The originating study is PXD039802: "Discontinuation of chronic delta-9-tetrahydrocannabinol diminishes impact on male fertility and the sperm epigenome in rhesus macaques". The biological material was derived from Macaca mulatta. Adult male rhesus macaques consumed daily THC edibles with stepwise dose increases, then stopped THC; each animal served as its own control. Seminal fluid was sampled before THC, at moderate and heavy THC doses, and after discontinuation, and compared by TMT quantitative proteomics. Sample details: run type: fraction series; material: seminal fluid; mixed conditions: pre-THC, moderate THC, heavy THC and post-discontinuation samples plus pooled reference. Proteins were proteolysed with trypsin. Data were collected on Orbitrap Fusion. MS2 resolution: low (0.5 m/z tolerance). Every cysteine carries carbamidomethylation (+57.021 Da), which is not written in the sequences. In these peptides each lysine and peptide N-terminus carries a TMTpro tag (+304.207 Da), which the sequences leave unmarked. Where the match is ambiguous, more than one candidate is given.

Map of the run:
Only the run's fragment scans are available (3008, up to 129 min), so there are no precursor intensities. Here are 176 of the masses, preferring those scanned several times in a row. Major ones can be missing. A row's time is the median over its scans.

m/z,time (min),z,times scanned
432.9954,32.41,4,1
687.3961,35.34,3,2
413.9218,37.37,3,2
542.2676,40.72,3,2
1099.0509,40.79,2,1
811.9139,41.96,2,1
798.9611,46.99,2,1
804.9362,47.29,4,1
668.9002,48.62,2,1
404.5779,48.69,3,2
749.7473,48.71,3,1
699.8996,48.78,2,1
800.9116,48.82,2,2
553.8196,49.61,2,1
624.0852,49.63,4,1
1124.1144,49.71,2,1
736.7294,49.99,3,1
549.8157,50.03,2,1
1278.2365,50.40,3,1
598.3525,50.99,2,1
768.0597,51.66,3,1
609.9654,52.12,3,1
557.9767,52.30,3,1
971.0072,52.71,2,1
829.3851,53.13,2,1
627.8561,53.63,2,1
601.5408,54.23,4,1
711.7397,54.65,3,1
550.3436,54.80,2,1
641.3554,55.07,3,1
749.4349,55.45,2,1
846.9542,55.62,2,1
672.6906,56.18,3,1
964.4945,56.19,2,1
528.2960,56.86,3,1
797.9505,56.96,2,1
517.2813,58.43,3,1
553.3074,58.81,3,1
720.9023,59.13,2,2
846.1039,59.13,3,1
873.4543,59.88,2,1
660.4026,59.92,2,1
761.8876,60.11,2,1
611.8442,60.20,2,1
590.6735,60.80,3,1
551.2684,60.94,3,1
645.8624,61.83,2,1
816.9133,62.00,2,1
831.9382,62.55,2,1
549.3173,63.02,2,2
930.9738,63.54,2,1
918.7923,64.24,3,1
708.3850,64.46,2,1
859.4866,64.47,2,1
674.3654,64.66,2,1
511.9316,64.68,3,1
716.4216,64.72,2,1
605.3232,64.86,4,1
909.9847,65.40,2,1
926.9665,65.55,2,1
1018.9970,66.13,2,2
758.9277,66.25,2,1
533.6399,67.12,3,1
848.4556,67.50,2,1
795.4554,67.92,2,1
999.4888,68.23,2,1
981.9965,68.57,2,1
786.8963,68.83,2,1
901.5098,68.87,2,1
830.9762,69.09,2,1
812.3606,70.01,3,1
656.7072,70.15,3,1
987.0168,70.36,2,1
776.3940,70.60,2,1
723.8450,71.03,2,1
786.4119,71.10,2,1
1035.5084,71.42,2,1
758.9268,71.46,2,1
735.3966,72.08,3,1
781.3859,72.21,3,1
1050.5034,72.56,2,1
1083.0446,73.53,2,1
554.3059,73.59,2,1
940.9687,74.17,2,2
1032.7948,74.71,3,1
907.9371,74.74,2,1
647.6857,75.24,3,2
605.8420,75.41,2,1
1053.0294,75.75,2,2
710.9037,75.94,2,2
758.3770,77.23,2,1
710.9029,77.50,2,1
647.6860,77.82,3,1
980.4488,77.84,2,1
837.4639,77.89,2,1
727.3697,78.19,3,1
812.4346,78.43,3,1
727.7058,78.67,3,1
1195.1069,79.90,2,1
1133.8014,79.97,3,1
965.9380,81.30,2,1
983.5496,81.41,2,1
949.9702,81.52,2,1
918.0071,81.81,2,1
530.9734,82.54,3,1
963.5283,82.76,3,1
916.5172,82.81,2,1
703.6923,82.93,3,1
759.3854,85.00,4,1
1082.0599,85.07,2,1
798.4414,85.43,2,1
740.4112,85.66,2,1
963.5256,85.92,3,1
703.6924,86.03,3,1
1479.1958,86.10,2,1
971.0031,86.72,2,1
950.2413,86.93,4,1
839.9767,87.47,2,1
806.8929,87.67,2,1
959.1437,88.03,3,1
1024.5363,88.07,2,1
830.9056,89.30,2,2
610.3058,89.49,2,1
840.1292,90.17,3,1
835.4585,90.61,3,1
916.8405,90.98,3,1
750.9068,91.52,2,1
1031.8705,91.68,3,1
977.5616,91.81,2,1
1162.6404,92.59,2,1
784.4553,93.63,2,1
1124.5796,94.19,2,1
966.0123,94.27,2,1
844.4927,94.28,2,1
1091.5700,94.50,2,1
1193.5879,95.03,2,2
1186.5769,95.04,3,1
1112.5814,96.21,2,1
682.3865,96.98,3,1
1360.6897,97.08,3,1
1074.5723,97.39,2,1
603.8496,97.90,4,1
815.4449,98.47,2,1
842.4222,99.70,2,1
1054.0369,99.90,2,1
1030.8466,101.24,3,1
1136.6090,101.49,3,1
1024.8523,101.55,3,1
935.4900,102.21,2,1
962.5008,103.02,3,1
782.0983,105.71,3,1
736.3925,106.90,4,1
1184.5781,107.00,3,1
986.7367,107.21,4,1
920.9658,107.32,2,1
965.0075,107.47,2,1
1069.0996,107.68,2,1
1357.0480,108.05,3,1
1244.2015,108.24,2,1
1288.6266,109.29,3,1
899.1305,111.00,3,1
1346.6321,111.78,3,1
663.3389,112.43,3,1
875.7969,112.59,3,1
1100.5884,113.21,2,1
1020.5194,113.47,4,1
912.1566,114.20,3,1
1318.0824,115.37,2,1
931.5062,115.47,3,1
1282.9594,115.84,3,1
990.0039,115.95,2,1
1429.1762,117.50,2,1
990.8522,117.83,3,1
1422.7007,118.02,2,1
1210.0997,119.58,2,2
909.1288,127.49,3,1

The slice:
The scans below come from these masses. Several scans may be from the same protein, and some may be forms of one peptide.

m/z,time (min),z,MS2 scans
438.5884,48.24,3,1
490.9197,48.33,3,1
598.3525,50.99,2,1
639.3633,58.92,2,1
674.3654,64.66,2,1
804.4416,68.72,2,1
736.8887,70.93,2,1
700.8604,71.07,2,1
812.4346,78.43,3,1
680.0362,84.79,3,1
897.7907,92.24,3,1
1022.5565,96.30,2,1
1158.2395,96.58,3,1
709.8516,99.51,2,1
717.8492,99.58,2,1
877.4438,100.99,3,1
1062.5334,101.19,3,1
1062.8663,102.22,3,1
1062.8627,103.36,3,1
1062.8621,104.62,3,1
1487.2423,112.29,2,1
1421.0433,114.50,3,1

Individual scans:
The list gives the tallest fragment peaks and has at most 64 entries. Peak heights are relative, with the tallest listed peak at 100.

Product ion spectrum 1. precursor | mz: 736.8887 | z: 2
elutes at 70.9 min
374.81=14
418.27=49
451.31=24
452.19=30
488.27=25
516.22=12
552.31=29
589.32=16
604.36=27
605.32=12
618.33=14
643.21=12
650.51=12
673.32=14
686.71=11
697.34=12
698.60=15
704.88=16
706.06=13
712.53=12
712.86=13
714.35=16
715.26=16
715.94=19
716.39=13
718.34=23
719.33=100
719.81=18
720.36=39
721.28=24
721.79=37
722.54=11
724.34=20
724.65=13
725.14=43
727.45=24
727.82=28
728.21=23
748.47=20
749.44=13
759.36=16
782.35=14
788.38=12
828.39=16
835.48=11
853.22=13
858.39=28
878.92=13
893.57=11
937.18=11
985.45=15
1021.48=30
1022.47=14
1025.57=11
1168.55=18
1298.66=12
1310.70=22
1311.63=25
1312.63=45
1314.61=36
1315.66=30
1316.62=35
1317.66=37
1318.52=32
Proposed peptides:
1. FYGSPEELAR (highly likely, 90%)
Fragment ions: 452.19 is b1 | 488.27 is y4 | 697.34 is y6-NH3 | 714.35 is y6 | 727.82 is prec-H2O^2 | 759.36 is b4 | 858.39 is y8 | 985.45 is b6 | 1021.48 is y9 | 1022.47 is y9 iso1 | 1298.66 is b9

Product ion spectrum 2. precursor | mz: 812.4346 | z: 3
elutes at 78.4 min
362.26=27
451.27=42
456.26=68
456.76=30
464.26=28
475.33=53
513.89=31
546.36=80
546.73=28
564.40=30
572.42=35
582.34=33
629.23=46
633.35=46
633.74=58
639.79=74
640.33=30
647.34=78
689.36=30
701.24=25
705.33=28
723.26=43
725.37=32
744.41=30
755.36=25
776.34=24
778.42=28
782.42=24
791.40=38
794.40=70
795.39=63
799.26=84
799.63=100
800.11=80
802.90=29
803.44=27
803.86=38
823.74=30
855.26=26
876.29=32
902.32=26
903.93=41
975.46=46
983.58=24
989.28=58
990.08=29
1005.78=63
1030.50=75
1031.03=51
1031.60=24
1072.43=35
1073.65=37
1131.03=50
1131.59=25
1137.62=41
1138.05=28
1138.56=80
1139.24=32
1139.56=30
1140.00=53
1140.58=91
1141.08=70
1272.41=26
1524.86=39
Proposed peptides:
1. GTTHLLVHDVALEDAGYYR as its M+1 isotope (highly likely, 90%)
Fragment ions: 362.26 is b1 | 464.26 is b6^2 | 513.89 is b7^2 | 564.40 is b3 | 582.34 is b8^2 | 629.23 is y5 | 639.79 is b9^2 | 689.36 is b10^2 | 701.24 is b4 | 705.33 is y12^2 | 725.37 is b11^2 | 744.41 is y6 | 855.26 is y7-H2O | 903.93 is b14^2 | 1131.03 is b18^2

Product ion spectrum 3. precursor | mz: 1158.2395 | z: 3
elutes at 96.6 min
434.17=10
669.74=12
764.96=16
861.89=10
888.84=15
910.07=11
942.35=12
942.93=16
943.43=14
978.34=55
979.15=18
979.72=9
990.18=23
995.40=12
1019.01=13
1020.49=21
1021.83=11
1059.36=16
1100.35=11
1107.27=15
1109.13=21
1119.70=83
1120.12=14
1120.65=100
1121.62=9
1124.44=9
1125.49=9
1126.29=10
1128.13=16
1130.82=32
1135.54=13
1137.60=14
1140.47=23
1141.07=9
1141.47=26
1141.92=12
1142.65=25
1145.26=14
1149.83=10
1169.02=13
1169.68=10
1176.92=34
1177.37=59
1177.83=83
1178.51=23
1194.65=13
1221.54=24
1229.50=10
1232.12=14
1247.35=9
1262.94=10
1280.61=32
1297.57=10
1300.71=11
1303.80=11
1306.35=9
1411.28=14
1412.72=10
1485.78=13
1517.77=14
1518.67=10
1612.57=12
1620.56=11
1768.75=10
Proposed peptides: no peptide assigned

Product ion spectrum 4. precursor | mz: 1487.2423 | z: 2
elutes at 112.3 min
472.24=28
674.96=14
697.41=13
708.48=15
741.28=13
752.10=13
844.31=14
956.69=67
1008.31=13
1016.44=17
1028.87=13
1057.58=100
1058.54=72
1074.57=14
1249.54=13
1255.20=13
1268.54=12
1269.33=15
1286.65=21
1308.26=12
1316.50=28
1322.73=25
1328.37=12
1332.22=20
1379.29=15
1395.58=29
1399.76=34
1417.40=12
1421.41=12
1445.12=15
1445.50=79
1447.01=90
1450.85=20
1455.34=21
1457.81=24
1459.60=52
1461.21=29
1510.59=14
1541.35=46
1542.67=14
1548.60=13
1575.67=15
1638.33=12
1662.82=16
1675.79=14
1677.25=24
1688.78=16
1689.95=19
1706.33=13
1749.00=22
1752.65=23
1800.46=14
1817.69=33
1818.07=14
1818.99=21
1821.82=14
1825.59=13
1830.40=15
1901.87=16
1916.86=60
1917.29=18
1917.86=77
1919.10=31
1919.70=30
Proposed peptides:
1. QEYSENNENYIEVPLIFDPVTR (highly likely, 90%)
Fragment ions: 472.24 is y4 | 697.41 is a3 | 1057.58 is y9 | 1058.54 is y9 iso1 | 1395.58 is b9-NH3 | 1575.67 is b10 | 1675.79 is y14 | 1688.78 is b11 | 1689.95 is b11 iso1 | 1817.69 is b12 | 1916.86 is b13

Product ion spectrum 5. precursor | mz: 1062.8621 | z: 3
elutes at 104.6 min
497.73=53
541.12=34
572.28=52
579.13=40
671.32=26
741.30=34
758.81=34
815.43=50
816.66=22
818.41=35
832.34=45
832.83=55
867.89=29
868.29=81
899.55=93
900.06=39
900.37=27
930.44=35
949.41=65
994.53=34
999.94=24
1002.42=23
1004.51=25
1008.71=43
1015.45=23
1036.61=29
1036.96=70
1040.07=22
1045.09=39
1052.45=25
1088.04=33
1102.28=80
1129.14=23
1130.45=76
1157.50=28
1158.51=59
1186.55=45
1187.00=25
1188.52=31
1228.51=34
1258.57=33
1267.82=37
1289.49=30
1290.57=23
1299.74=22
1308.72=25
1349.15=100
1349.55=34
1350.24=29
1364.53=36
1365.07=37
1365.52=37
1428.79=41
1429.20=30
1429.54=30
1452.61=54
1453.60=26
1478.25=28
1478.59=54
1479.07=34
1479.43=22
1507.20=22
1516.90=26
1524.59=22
Proposed peptides:
1. HVGPEAVYPFDFAYTEEN[+0.9840]GSVLQVGR (almost certain, 98%)
Fragment ions: 497.73 is b7^2 | 541.12 is b2 | 572.28 is y5 | 671.32 is y6 | 758.81 is b11^2 | 815.43 is y8 | 832.34 is b12^2 | 868.29 is b13^2 | 930.44 is y9 | 949.41 is b14^2 | 994.53 is b7 | 999.94 is b15^2 | 1015.45 is y18^2 | 1129.14 is b17^2 | 1157.50 is b8 | 1186.55 is b18^2 | 1188.52 is y11 | 1258.57 is b20^2 | 1289.49 is y12 | 1290.57 is y12 iso1 | 1365.07 is b22^2 | 1428.79 is b23^2 | 1452.61 is y13 | 1453.60 is y13 iso1 | 1478.59 is b24^2 | 1507.20 is b25^2 | 1516.90 is b11

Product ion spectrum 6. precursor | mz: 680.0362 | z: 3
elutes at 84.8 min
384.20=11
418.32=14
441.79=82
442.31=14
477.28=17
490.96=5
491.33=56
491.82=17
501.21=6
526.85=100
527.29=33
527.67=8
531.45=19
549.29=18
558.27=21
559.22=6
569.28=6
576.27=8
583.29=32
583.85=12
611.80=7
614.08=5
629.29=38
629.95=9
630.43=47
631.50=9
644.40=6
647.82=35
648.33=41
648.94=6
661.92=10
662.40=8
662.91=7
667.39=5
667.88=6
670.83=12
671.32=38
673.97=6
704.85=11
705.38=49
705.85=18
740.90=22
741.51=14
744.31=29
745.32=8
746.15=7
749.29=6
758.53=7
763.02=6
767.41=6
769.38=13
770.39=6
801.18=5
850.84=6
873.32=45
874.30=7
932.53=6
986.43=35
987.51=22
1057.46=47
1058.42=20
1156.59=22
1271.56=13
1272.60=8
Proposed peptides:
1. LLVHDVALEDAGYYR (almost certain, 99%)
Fragment ions: 384.20 is b4^2 | 418.32 is b1 | 441.79 is b5^2 | 491.33 is b6^2 | 501.21 is y3 | 526.85 is b7^2 | 531.45 is b2 | 558.27 is y4 | 559.22 is y4 iso1 | 583.29 is b8^2 | 629.29 is y5 | 630.43 is b3 | 631.50 is b3 iso1 | 648.33 is b9^2 | 704.85 is y12^2 | 705.85 is b10^2 | 740.90 is b11^2 | 744.31 is y6 | 767.41 is b4 | 769.38 is b12^2 | 850.84 is b13^2 | 873.32 is y7 | 874.30 is y7 iso1 | 932.53 is b14^2 | 986.43 is y8 | 987.51 is y8 iso1 | 1057.46 is y9 | 1058.42 is y9 iso1 | 1156.59 is y10 | 1271.56 is y11 | 1272.60 is y11 iso1

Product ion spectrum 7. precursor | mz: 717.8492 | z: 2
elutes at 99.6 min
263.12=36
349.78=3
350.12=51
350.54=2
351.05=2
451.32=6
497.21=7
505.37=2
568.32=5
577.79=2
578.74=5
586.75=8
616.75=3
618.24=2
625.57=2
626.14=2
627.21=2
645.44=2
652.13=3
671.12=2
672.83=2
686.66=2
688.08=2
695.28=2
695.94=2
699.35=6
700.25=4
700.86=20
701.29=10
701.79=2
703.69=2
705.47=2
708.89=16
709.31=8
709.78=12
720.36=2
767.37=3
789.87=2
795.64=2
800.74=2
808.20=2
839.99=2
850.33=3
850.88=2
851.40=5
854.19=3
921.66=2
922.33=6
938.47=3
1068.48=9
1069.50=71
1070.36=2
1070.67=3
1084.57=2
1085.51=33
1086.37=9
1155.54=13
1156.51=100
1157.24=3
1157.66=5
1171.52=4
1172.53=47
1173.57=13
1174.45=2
Proposed peptides:
1. AETNM[+15.9949]AFSPF (almost certain, 99%)
Fragment ions: 263.12 is y2 | 350.12 is y3 | 497.21 is y4 | 505.37 is b2 | 568.32 is y5 | 708.89 is prec-H2O^2 | 720.36 is b4 | 850.33 is b5-NH3 | 938.47 is b6 | 1068.48 is b7-NH3 | 1085.51 is b7 | 1086.37 is b7 iso1 | 1155.54 is b8-NH3 | 1172.53 is b8 | 1173.57 is b8 iso1

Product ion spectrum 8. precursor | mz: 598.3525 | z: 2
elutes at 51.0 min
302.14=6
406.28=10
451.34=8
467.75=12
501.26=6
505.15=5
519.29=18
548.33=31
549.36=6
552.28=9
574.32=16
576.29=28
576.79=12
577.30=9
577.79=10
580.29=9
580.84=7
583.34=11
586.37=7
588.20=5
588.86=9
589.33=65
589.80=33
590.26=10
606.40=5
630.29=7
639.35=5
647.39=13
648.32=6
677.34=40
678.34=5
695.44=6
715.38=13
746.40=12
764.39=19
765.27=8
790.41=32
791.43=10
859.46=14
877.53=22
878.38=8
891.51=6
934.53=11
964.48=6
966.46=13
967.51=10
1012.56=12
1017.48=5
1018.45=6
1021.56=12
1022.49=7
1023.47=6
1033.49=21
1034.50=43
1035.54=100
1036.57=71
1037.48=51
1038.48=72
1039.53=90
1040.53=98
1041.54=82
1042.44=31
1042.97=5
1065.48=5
Proposed peptides:
1. TISASLGSR (almost certain, 99%)
Fragment ions: 302.14 is y3-NH3 | 406.28 is b1 | 519.29 is y5 or b2 | 588.20 is b3-H2O | 589.33 is prec-H2O^2 | 590.26 is y6 | 606.40 is b3 | 677.34 is y7 | 678.34 is y7 iso1 | 746.40 is b5-H2O | 764.39 is b5 | 765.27 is b5 iso1 | 790.41 is y8 | 791.43 is y8 iso1 | 859.46 is b6-H2O | 877.53 is b6 | 878.38 is b6 iso1 | 934.53 is b7 | 1021.56 is b8 | 1022.49 is b8 iso1

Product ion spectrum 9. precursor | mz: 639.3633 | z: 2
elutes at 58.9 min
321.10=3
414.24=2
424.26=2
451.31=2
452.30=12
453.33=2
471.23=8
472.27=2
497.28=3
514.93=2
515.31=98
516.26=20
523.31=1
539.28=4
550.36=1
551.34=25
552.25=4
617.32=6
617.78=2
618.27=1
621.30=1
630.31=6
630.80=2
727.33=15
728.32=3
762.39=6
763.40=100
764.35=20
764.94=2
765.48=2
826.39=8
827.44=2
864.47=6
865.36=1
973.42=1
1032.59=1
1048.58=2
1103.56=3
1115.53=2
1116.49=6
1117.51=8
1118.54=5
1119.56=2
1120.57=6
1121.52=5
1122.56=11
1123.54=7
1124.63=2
Proposed peptides:
1. FVPDTPAAR (almost certain, 99%)
Fragment ions: 424.26 is a1 | 452.30 is b1 | 453.33 is b1 iso1 | 497.28 is y5-H2O | 515.31 is y5 | 516.26 is y5 iso1 | 523.31 is a2 | 551.34 is b2 | 552.25 is b2 iso1 | 727.33 is y7 | 728.32 is y7 iso1 | 763.40 is b4 | 764.35 is b4 iso1 | 826.39 is y8 | 827.44 is y8 iso1 | 864.47 is b5 | 865.36 is b5 iso1 | 1032.59 is b7 | 1103.56 is b8

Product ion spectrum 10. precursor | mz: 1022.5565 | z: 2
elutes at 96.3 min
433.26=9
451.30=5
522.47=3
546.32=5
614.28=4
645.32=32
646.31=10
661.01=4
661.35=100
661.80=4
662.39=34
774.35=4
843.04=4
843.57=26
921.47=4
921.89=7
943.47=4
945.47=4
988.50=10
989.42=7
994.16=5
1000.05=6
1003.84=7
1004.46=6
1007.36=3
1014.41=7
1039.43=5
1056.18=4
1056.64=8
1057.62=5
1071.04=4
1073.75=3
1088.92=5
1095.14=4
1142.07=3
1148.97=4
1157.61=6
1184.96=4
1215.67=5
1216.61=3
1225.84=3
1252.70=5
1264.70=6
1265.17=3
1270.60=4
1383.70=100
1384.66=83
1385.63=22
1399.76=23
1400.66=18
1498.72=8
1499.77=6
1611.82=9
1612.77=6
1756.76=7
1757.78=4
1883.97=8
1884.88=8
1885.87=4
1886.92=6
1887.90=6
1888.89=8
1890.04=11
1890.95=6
Proposed peptides:
1. QLDPANITLEPMEIR (almost certain, 99%)
Fragment ions: 433.26 is b1 | 546.32 is b2 | 645.32 is y5 | 646.31 is y5 iso1 | 661.35 is b3 | 774.35 is y6 | 943.47 is b6 | 988.50 is y8 | 989.42 is y8 iso1 | 1056.64 is b7 | 1057.62 is b7 iso1 | 1157.61 is b8 | 1215.67 is y10 | 1216.61 is y10 iso1 | 1252.70 is b9-H2O | 1270.60 is b9 | 1383.70 is y12 | 1384.66 is y12 iso1 | 1399.76 is b10 | 1400.66 is b10 iso1 | 1498.72 is y13 | 1499.77 is y13 iso1 | 1611.82 is y14 | 1612.77 is y14 iso1 | 1756.76 is b13 | 1757.78 is b13 iso1

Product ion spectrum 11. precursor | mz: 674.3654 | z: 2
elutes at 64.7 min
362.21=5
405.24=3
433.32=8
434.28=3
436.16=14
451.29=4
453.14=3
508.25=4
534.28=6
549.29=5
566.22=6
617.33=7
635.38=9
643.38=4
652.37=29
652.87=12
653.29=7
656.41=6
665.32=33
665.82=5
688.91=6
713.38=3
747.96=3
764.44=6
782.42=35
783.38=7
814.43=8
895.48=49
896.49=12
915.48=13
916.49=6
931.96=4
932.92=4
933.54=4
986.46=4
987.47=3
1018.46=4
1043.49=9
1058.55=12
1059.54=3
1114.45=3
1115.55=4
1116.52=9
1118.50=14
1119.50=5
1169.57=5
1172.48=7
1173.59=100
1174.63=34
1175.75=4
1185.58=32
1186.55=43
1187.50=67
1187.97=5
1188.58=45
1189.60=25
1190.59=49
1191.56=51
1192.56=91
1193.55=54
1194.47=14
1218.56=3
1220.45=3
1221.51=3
Proposed peptides:
1. GATTFIYDR (almost certain, 99%)
Fragment ions: 362.21 is b1 | 405.24 is a2 | 433.32 is b2 | 434.28 is b2 iso1 | 436.16 is y3-NH3 | 453.14 is y3 | 534.28 is b3 | 549.29 is y4-NH3 | 566.22 is y4 | 617.33 is b4-H2O | 635.38 is b4 | 665.32 is prec-H2O^2 | 713.38 is y5 | 764.44 is b5-H2O | 782.42 is b5 | 783.38 is b5 iso1 | 814.43 is y6 | 895.48 is b6 | 896.49 is b6 iso1 | 915.48 is y7 | 916.49 is y7 iso1 | 986.46 is y8 | 987.47 is y8 iso1 | 1058.55 is b7 | 1059.54 is b7 iso1 | 1173.59 is b8 | 1174.63 is b8 iso1

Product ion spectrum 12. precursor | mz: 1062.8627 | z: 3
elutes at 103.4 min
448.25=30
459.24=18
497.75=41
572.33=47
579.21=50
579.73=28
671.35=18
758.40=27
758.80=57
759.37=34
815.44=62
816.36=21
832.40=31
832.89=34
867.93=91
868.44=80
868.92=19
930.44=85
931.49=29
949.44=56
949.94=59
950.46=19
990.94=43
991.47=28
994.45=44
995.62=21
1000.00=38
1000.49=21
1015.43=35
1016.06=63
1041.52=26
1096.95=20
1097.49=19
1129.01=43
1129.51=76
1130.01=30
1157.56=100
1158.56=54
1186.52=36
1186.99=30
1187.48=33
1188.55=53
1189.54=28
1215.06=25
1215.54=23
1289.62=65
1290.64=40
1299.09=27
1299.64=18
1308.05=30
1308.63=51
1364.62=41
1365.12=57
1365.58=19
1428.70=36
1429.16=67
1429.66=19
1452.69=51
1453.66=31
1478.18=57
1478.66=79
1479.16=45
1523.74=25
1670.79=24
Same precursor as scan 5. Recurring here: that scan's y5, y6, y8, y9, y11, y12, y13 and y18^2.
Proposed peptides:
1. HVGPEAVYPFDFAYTEEN[+0.9840]GSVLQVGR (almost certain, 99%)
Fragment ions: 448.25 is b6^2 | 459.24 is y4 | 497.75 is b7^2 | 572.33 is y5 | 579.73 is b8^2 | 671.35 is y6 | 758.40 is y7 | 758.80 is b11^2 | 815.44 is y8 | 816.36 is y8 iso1 | 832.89 is b12^2 | 867.93 is b13^2 | 930.44 is y9 | 931.49 is y9 iso1 | 949.94 is b14^2 | 991.47 is b15-H2O^2 or b15-NH3^2 | 994.45 is b7 | 995.62 is b7 iso1 | 1000.00 is b15^2 | 1015.43 is y18^2 | 1041.52 is y10-H2O | 1096.95 is y19^2 | 1129.51 is b17^2 | 1157.56 is b8 | 1158.56 is b8 iso1 | 1186.52 is b18^2 | 1188.55 is y11 | 1189.54 is y11 iso1 | 1215.06 is b19^2 | 1289.62 is y12 | 1290.64 is y12 iso1 | 1299.09 is b21-H2O^2 | 1308.05 is b21^2 | 1365.12 is b22^2 | 1429.16 is b23^2 | 1452.69 is y13 | 1453.66 is y13 iso1 | 1478.66 is b24^2 | 1523.74 is y14 | 1670.79 is y15

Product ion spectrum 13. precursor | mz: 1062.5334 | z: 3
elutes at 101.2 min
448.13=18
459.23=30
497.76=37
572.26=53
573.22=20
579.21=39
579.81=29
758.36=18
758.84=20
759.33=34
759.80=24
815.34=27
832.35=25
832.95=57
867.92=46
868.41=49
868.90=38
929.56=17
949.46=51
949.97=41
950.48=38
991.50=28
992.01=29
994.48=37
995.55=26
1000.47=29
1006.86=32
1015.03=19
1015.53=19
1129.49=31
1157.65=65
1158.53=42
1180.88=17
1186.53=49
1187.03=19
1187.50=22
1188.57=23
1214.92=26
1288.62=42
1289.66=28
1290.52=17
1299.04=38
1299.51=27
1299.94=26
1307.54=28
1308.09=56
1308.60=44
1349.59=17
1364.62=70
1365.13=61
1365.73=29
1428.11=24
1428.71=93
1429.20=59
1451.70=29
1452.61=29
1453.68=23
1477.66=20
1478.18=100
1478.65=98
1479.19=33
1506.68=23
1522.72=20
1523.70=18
Against scan 5, the neutral mass is about 0.99 Da lighter. The peaks in common include scan 5's b14^2, b17^2, b18^2, b22^2, b24^2, y5, y8 and y18^2.
Proposed peptides:
1. HVGPEAVYPFDFAYTEENGSVLQVGR (almost certain, 99%)
Fragment ions: 448.13 is b6^2 | 459.23 is y4 | 497.76 is b7^2 | 572.26 is y5 | 573.22 is y5 iso1 | 579.21 is b8^2 | 758.36 is y7 | 758.84 is b11^2 | 815.34 is y8 | 832.35 is b12^2 | 868.41 is b13^2 | 929.56 is y9 | 949.46 is b14^2 | 994.48 is b7 | 995.55 is b7 iso1 | 1000.47 is b15^2 | 1015.03 is y18^2 | 1129.49 is b17^2 | 1157.65 is b8 | 1158.53 is b8 iso1 | 1186.53 is b18^2 | 1214.92 is b19^2 | 1288.62 is y12 | 1289.66 is y12 iso1 | 1308.09 is b21^2 | 1364.62 is b22^2 | 1428.11 is b23^2 | 1451.70 is y13 | 1452.61 is y13 iso1 | 1478.18 is b24^2 | 1506.68 is b25^2 | 1522.72 is y14 | 1523.70 is y14 iso1

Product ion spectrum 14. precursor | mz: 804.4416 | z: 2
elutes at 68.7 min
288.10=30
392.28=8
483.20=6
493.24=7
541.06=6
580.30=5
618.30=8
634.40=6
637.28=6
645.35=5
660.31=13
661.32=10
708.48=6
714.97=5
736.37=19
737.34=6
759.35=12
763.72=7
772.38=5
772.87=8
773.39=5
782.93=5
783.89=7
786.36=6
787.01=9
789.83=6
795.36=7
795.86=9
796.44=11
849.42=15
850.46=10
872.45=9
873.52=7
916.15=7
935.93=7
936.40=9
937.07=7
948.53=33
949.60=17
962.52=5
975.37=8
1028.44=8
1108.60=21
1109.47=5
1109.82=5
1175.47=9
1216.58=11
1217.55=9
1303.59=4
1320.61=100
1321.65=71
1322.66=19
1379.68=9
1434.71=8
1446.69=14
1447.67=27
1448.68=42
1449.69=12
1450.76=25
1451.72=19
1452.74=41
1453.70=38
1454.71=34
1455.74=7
Proposed peptides:
1. STSGVLVCPDLR (almost certain, 99%)
Fragment ions: 288.10 is y2 | 392.28 is b1 | 483.20 is y4-NH3 | 493.24 is b2 | 580.30 is b3 | 637.28 is b4 | 660.31 is y5 | 708.48 is a5 | 736.37 is b5 | 737.34 is b5 iso1 | 759.35 is y6 | 795.36 is prec-H2O^2 | 849.42 is b6 | 850.46 is b6 iso1 | 872.45 is y7 | 948.53 is b7 | 949.60 is b7 iso1 | 1028.44 is y9 | 1108.60 is b8 | 1109.47 is b8 iso1 | 1216.58 is y11 | 1217.55 is y11 iso1 | 1303.59 is b10-NH3 | 1320.61 is b10 | 1321.65 is b10 iso1

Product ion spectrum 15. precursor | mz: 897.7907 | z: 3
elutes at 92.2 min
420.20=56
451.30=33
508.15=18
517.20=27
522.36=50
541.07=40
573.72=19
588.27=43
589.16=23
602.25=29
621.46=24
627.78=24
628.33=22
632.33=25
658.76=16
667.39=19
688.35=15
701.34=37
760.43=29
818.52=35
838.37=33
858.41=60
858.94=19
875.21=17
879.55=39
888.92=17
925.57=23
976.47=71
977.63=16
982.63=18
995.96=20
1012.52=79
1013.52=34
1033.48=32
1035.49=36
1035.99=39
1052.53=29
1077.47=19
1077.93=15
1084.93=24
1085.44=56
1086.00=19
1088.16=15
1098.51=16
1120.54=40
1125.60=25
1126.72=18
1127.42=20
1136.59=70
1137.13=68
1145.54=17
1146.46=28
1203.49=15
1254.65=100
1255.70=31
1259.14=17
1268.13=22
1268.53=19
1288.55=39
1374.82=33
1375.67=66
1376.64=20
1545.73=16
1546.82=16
Proposed peptides:
1. DPDQTDGLGLSYLSSHIANVER (almost certain, 99%)
Fragment ions: 420.20 is b1 | 517.20 is y4 | 573.72 is b8^2 | 588.27 is y5 | 602.25 is b9^2 | 632.33 is b3 | 688.35 is y12^2 | 701.34 is y6 | 760.43 is b4 | 838.37 is y7 | 858.41 is y16^2 | 925.57 is y8 | 976.47 is b6 | 977.63 is b6 iso1 | 995.96 is b16^2 | 1012.52 is y9 | 1013.52 is y9 iso1 | 1033.48 is b7 | 1052.53 is b17^2 | 1088.16 is y20^2 or b18^2 | 1125.60 is y10 | 1126.72 is y10 iso1 | 1136.59 is y21^2 | 1145.54 is b19^2 | 1146.46 is b8 | 1203.49 is b9 | 1259.14 is b21^2 | 1288.55 is y11 | 1375.67 is y12 | 1376.64 is y12 iso1 | 1545.73 is y14 | 1546.82 is y14 iso1

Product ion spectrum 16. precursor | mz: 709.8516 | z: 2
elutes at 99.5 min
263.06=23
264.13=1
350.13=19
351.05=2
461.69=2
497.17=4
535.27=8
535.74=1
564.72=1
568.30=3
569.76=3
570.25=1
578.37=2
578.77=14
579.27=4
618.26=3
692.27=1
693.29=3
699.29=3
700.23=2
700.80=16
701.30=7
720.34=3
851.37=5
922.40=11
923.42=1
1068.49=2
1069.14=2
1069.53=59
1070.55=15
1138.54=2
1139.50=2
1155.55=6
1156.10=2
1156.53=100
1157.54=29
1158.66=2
Against scan 7, this peptide measures about 16.00 Da lighter. Shared peaks include that scan's b4, y2, y3, y4 and y5. Moved by the same mass: that scan's b6 to 922.40, b7 to 1069.53, b8 to 1156.53.
Proposed peptides:
1. AETNMAFSPF (almost certain, 99%)
Fragment ions: 263.06 is y2 | 350.13 is y3 | 351.05 is y3 iso1 | 497.17 is y4 | 568.30 is y5 | 578.37 is a3 | 699.29 is y6 | 700.23 is y6 iso1 | 700.80 is prec-H2O^2 | 720.34 is b4 | 851.37 is b5 | 922.40 is b6 | 923.42 is b6 iso1 | 1069.53 is b7 | 1070.55 is b7 iso1 | 1138.54 is b8-H2O | 1139.50 is b8-NH3 | 1156.53 is b8 | 1157.54 is b8 iso1

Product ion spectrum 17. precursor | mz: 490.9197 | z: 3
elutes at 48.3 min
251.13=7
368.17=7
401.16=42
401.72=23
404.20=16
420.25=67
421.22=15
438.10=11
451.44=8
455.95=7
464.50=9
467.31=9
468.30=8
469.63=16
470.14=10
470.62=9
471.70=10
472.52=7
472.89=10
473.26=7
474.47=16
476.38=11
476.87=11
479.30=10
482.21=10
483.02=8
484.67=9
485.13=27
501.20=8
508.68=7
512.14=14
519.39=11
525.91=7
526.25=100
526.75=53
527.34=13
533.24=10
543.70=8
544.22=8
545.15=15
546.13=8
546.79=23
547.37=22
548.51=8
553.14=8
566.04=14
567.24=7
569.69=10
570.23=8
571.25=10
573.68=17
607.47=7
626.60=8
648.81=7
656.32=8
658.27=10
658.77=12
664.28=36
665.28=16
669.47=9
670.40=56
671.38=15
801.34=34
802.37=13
Proposed peptides:
1. DLHHYYYR (almost certain, 99%)
Fragment ions: 251.13 is y3^2 | 401.16 is y5^2 | 404.20 is b4^2 | 420.25 is b1 | 421.22 is b1 iso1 | 469.63 is y6^2 | 485.13 is prec-H2O^3 | 501.20 is y3 | 526.25 is y7^2 | 533.24 is b2 | 648.81 is b7^2 | 664.28 is y4 | 665.28 is y4 iso1 | 670.40 is b3 | 671.38 is b3 iso1 | 801.34 is y5 | 802.37 is y5 iso1

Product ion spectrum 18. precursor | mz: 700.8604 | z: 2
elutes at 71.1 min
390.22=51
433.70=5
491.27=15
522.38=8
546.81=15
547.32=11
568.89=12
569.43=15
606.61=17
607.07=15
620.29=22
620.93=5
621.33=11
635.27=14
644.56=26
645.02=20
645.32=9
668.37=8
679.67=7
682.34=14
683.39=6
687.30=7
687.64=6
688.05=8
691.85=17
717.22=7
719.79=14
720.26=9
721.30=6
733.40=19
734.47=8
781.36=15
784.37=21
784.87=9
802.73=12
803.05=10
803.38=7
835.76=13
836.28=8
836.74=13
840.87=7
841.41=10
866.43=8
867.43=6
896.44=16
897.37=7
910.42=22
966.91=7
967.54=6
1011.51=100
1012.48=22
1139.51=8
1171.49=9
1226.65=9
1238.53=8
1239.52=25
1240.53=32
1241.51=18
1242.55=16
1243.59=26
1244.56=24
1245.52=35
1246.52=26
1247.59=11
Proposed peptides:
1. WELYDQSR (almost certain, 99%)
Fragment ions: 390.22 is y3 | 491.27 is b1 | 620.29 is b2 | 668.37 is y5 | 691.85 is prec-H2O^2 | 733.40 is b3 | 734.47 is b3 iso1 | 781.36 is y6 | 896.44 is b4 | 897.37 is b4 iso1 | 910.42 is y7 | 1011.51 is b5 | 1012.48 is b5 iso1 | 1139.51 is b6 | 1226.65 is b7

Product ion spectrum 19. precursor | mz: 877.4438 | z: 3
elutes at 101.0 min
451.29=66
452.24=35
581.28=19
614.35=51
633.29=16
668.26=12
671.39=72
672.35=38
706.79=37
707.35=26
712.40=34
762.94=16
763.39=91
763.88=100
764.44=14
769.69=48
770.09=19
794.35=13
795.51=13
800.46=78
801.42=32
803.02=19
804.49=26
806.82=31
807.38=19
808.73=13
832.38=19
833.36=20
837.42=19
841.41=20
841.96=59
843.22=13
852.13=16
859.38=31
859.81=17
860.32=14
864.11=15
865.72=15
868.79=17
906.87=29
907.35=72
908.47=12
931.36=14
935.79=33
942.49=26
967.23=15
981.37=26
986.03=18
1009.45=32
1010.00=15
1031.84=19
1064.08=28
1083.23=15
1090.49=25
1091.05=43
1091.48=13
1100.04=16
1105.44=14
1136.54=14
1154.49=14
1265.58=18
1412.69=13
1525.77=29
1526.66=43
Proposed peptides:
1. TTNTDGEIEFISSMEGYK (almost certain, 99%)
Fragment ions: 451.29 is y1 | 614.35 is y2 | 633.29 is b9^2 | 671.39 is y3 | 672.35 is y3 iso1 | 706.79 is b10^2 | 763.88 is b11^2 | 800.46 is y4 | 801.42 is y4 iso1 | 804.49 is y11^2 | 806.82 is b12^2 | 837.42 is b5 | 841.41 is b13-H2O^2 | 868.79 is y12^2 | 931.36 is y5 | 1009.45 is b16^2 | 1090.49 is b17^2 | 1105.44 is y7 | 1136.54 is b8 | 1265.58 is b9 | 1412.69 is b10 | 1525.77 is b11

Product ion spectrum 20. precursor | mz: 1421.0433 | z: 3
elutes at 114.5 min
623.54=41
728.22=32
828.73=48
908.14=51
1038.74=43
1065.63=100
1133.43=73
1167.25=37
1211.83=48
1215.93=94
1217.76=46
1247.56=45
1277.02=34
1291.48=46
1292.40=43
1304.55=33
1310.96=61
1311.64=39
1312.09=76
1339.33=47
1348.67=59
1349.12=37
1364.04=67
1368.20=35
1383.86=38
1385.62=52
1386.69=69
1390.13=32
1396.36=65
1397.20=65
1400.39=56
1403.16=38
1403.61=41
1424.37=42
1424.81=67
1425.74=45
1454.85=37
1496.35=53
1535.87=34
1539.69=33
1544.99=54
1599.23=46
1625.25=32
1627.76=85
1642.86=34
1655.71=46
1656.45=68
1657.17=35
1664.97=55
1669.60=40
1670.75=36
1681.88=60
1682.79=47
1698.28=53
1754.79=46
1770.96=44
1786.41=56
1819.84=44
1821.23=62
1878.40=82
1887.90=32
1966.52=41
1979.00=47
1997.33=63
Proposed peptides:
1. GTVCFYGHLDVQPADQGDGWLTDPYVLTEVDGK (highly likely, 90%)
Fragment ions: 623.54 is y3 | 1065.63 is y7 | 1133.43 is b18^2 | 1424.81 is y10 | 1425.74 is y10 iso1 | 1454.85 is b10 | 1539.69 is y11 | 1599.23 is b26^2 | 1655.71 is b27^2 | 1681.88 is b12 | 1682.79 is b12 iso1 | 1819.84 is b30^2 | 1997.33 is y15

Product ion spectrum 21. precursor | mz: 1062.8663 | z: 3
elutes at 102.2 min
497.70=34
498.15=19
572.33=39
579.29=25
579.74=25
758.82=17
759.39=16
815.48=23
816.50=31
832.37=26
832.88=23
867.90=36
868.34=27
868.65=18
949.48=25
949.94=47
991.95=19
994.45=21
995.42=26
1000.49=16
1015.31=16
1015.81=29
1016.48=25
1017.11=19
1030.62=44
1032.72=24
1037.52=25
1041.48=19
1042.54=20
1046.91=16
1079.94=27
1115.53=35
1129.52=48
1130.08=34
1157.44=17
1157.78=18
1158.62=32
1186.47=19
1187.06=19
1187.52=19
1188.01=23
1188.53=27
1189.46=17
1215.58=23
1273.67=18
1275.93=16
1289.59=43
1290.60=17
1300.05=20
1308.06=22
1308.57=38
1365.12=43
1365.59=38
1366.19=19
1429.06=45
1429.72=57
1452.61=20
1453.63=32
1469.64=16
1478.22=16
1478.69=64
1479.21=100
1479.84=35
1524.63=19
The same precursor as scan 12. Recurring here: scan 12's b23^2, b24^2, y5, y8, y11, y12, y13 and y18^2.
Proposed peptides:
1. HVGPEAVYPFDFAYTEEN[+0.9840]GSVLQVGR (highly likely, 95%)
Fragment ions: 497.70 is b7^2 | 572.33 is y5 | 579.29 is b8^2 | 758.82 is b11^2 | 815.48 is y8 | 832.37 is b12^2 | 867.90 is b13^2 | 949.94 is b14^2 | 994.45 is b7 | 1000.49 is b15^2 | 1015.81 is y18^2 | 1041.48 is y10-H2O | 1042.54 is y10-NH3 | 1129.52 is b17^2 | 1157.78 is b8 | 1186.47 is b18^2 | 1188.53 is y11 | 1189.46 is y11 iso1 | 1289.59 is y12 | 1290.60 is y12 iso1 | 1308.57 is b21^2 | 1365.12 is b22^2 | 1429.06 is b23^2 | 1452.61 is y13 | 1478.69 is b24^2

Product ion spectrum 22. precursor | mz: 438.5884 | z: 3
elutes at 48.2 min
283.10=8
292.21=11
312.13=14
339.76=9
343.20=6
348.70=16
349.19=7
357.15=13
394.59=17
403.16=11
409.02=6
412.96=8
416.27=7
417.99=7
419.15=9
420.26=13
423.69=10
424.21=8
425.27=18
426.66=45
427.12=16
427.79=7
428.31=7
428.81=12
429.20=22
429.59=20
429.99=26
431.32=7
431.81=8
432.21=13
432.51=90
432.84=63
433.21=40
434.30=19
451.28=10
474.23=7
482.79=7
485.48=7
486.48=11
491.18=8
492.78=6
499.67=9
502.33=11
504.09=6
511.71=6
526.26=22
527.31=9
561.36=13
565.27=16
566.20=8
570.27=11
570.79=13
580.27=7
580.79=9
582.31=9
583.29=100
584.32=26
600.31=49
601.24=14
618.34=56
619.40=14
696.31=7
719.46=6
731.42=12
Proposed peptides:
1. EPSLGTLHR (almost certain, 99%)
Fragment ions: 292.21 is y5^2 | 312.13 is y2 | 348.70 is y6^2 | 425.27 is y3 | 432.51 is prec-H2O^3 | 492.78 is b7-H2O^2 | 526.26 is y4 | 527.31 is y4 iso1 | 570.27 is b8^2 | 583.29 is y5 | 584.32 is y5 iso1 | 600.31 is b3-H2O | 601.24 is b3-H2O iso1 | 618.34 is b3 | 619.40 is b3 iso1 | 696.31 is y6 | 731.42 is b4

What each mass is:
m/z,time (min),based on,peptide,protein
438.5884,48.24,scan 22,EPSLGTLHR,Amine oxidase (G7MNG0)
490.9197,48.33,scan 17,DLHHYYYR,SGSH
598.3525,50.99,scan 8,TISASLGSR,Interleukin-1 receptor type 2 (A0A8J8XTE9)
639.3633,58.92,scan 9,FVPDTPAAR,SGSH
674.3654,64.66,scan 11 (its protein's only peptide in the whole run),GATTFIYDR,LIPI (rests on one peptide)
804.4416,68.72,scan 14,STSGVLVCPDLR,Interleukin-1 receptor type 2 (A0A8J8XTE9)
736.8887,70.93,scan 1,FYGSPEELAR,Amine oxidase (G7MNG0)
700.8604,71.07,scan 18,WELYDQSR,SGSH
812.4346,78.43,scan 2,GTTHLLVHDVALEDAGYYR as its M+1 isotope,Interleukin-1 receptor type 2 (A0A8J8XTE9)
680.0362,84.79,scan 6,LLVHDVALEDAGYYR,Interleukin-1 receptor type 2 (A0A8J8XTE9)
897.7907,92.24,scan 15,DPDQTDGLGLSYLSSHIANVER,GSN
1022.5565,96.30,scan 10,QLDPANITLEPMEIR,WDR83OS
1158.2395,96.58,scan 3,unlabelled,-
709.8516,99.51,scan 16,AETNMAFSPF,SERPING1
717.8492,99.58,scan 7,AETNM[+15.9949]AFSPF,SERPING1
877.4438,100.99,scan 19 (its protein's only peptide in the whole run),TTNTDGEIEFISSMEGYK,GGH (rests on one peptide)
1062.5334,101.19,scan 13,HVGPEAVYPFDFAYTEENGSVLQVGR,SGSH
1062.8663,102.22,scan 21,HVGPEAVYPFDFAYTEEN[+0.9840]GSVLQVGR,SGSH
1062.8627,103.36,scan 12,HVGPEAVYPFDFAYTEEN[+0.9840]GSVLQVGR,SGSH
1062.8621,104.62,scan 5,HVGPEAVYPFDFAYTEEN[+0.9840]GSVLQVGR,SGSH
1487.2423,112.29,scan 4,QEYSENNENYIEVPLIFDPVTR,Interleukin-1 receptor type 2 (A0A8J8XTE9)
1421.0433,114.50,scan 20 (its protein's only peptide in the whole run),GTVCFYGHLDVQPADQGDGWLTDPYVLTEVDGK,CNDP1 (rests on one peptide)

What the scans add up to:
- Scans 1 and 22: 2 peptides of Amine oxidase (EGK_14339, G7MNG0). These scans cover residues 24-32 and 246-255 of its 755 residues.
- Scans 2, 4, 6, 8 and 14: 5 peptides of Interleukin-1 receptor type 2 (EGK_05626, A0A8J8XTE9). These scans cover residues 145-156, 188-206, 245-253 and 296-317 of its 398 residues.
- Scans 5, 9, 12, 13, 17, 18 and 21: 4 peptides of N-sulfoglucosamine sulfohydrolase (SGSH, F7HHZ9). These scans cover residues 125-150, 225-233, 426-433 and 436-443 of its 502 residues.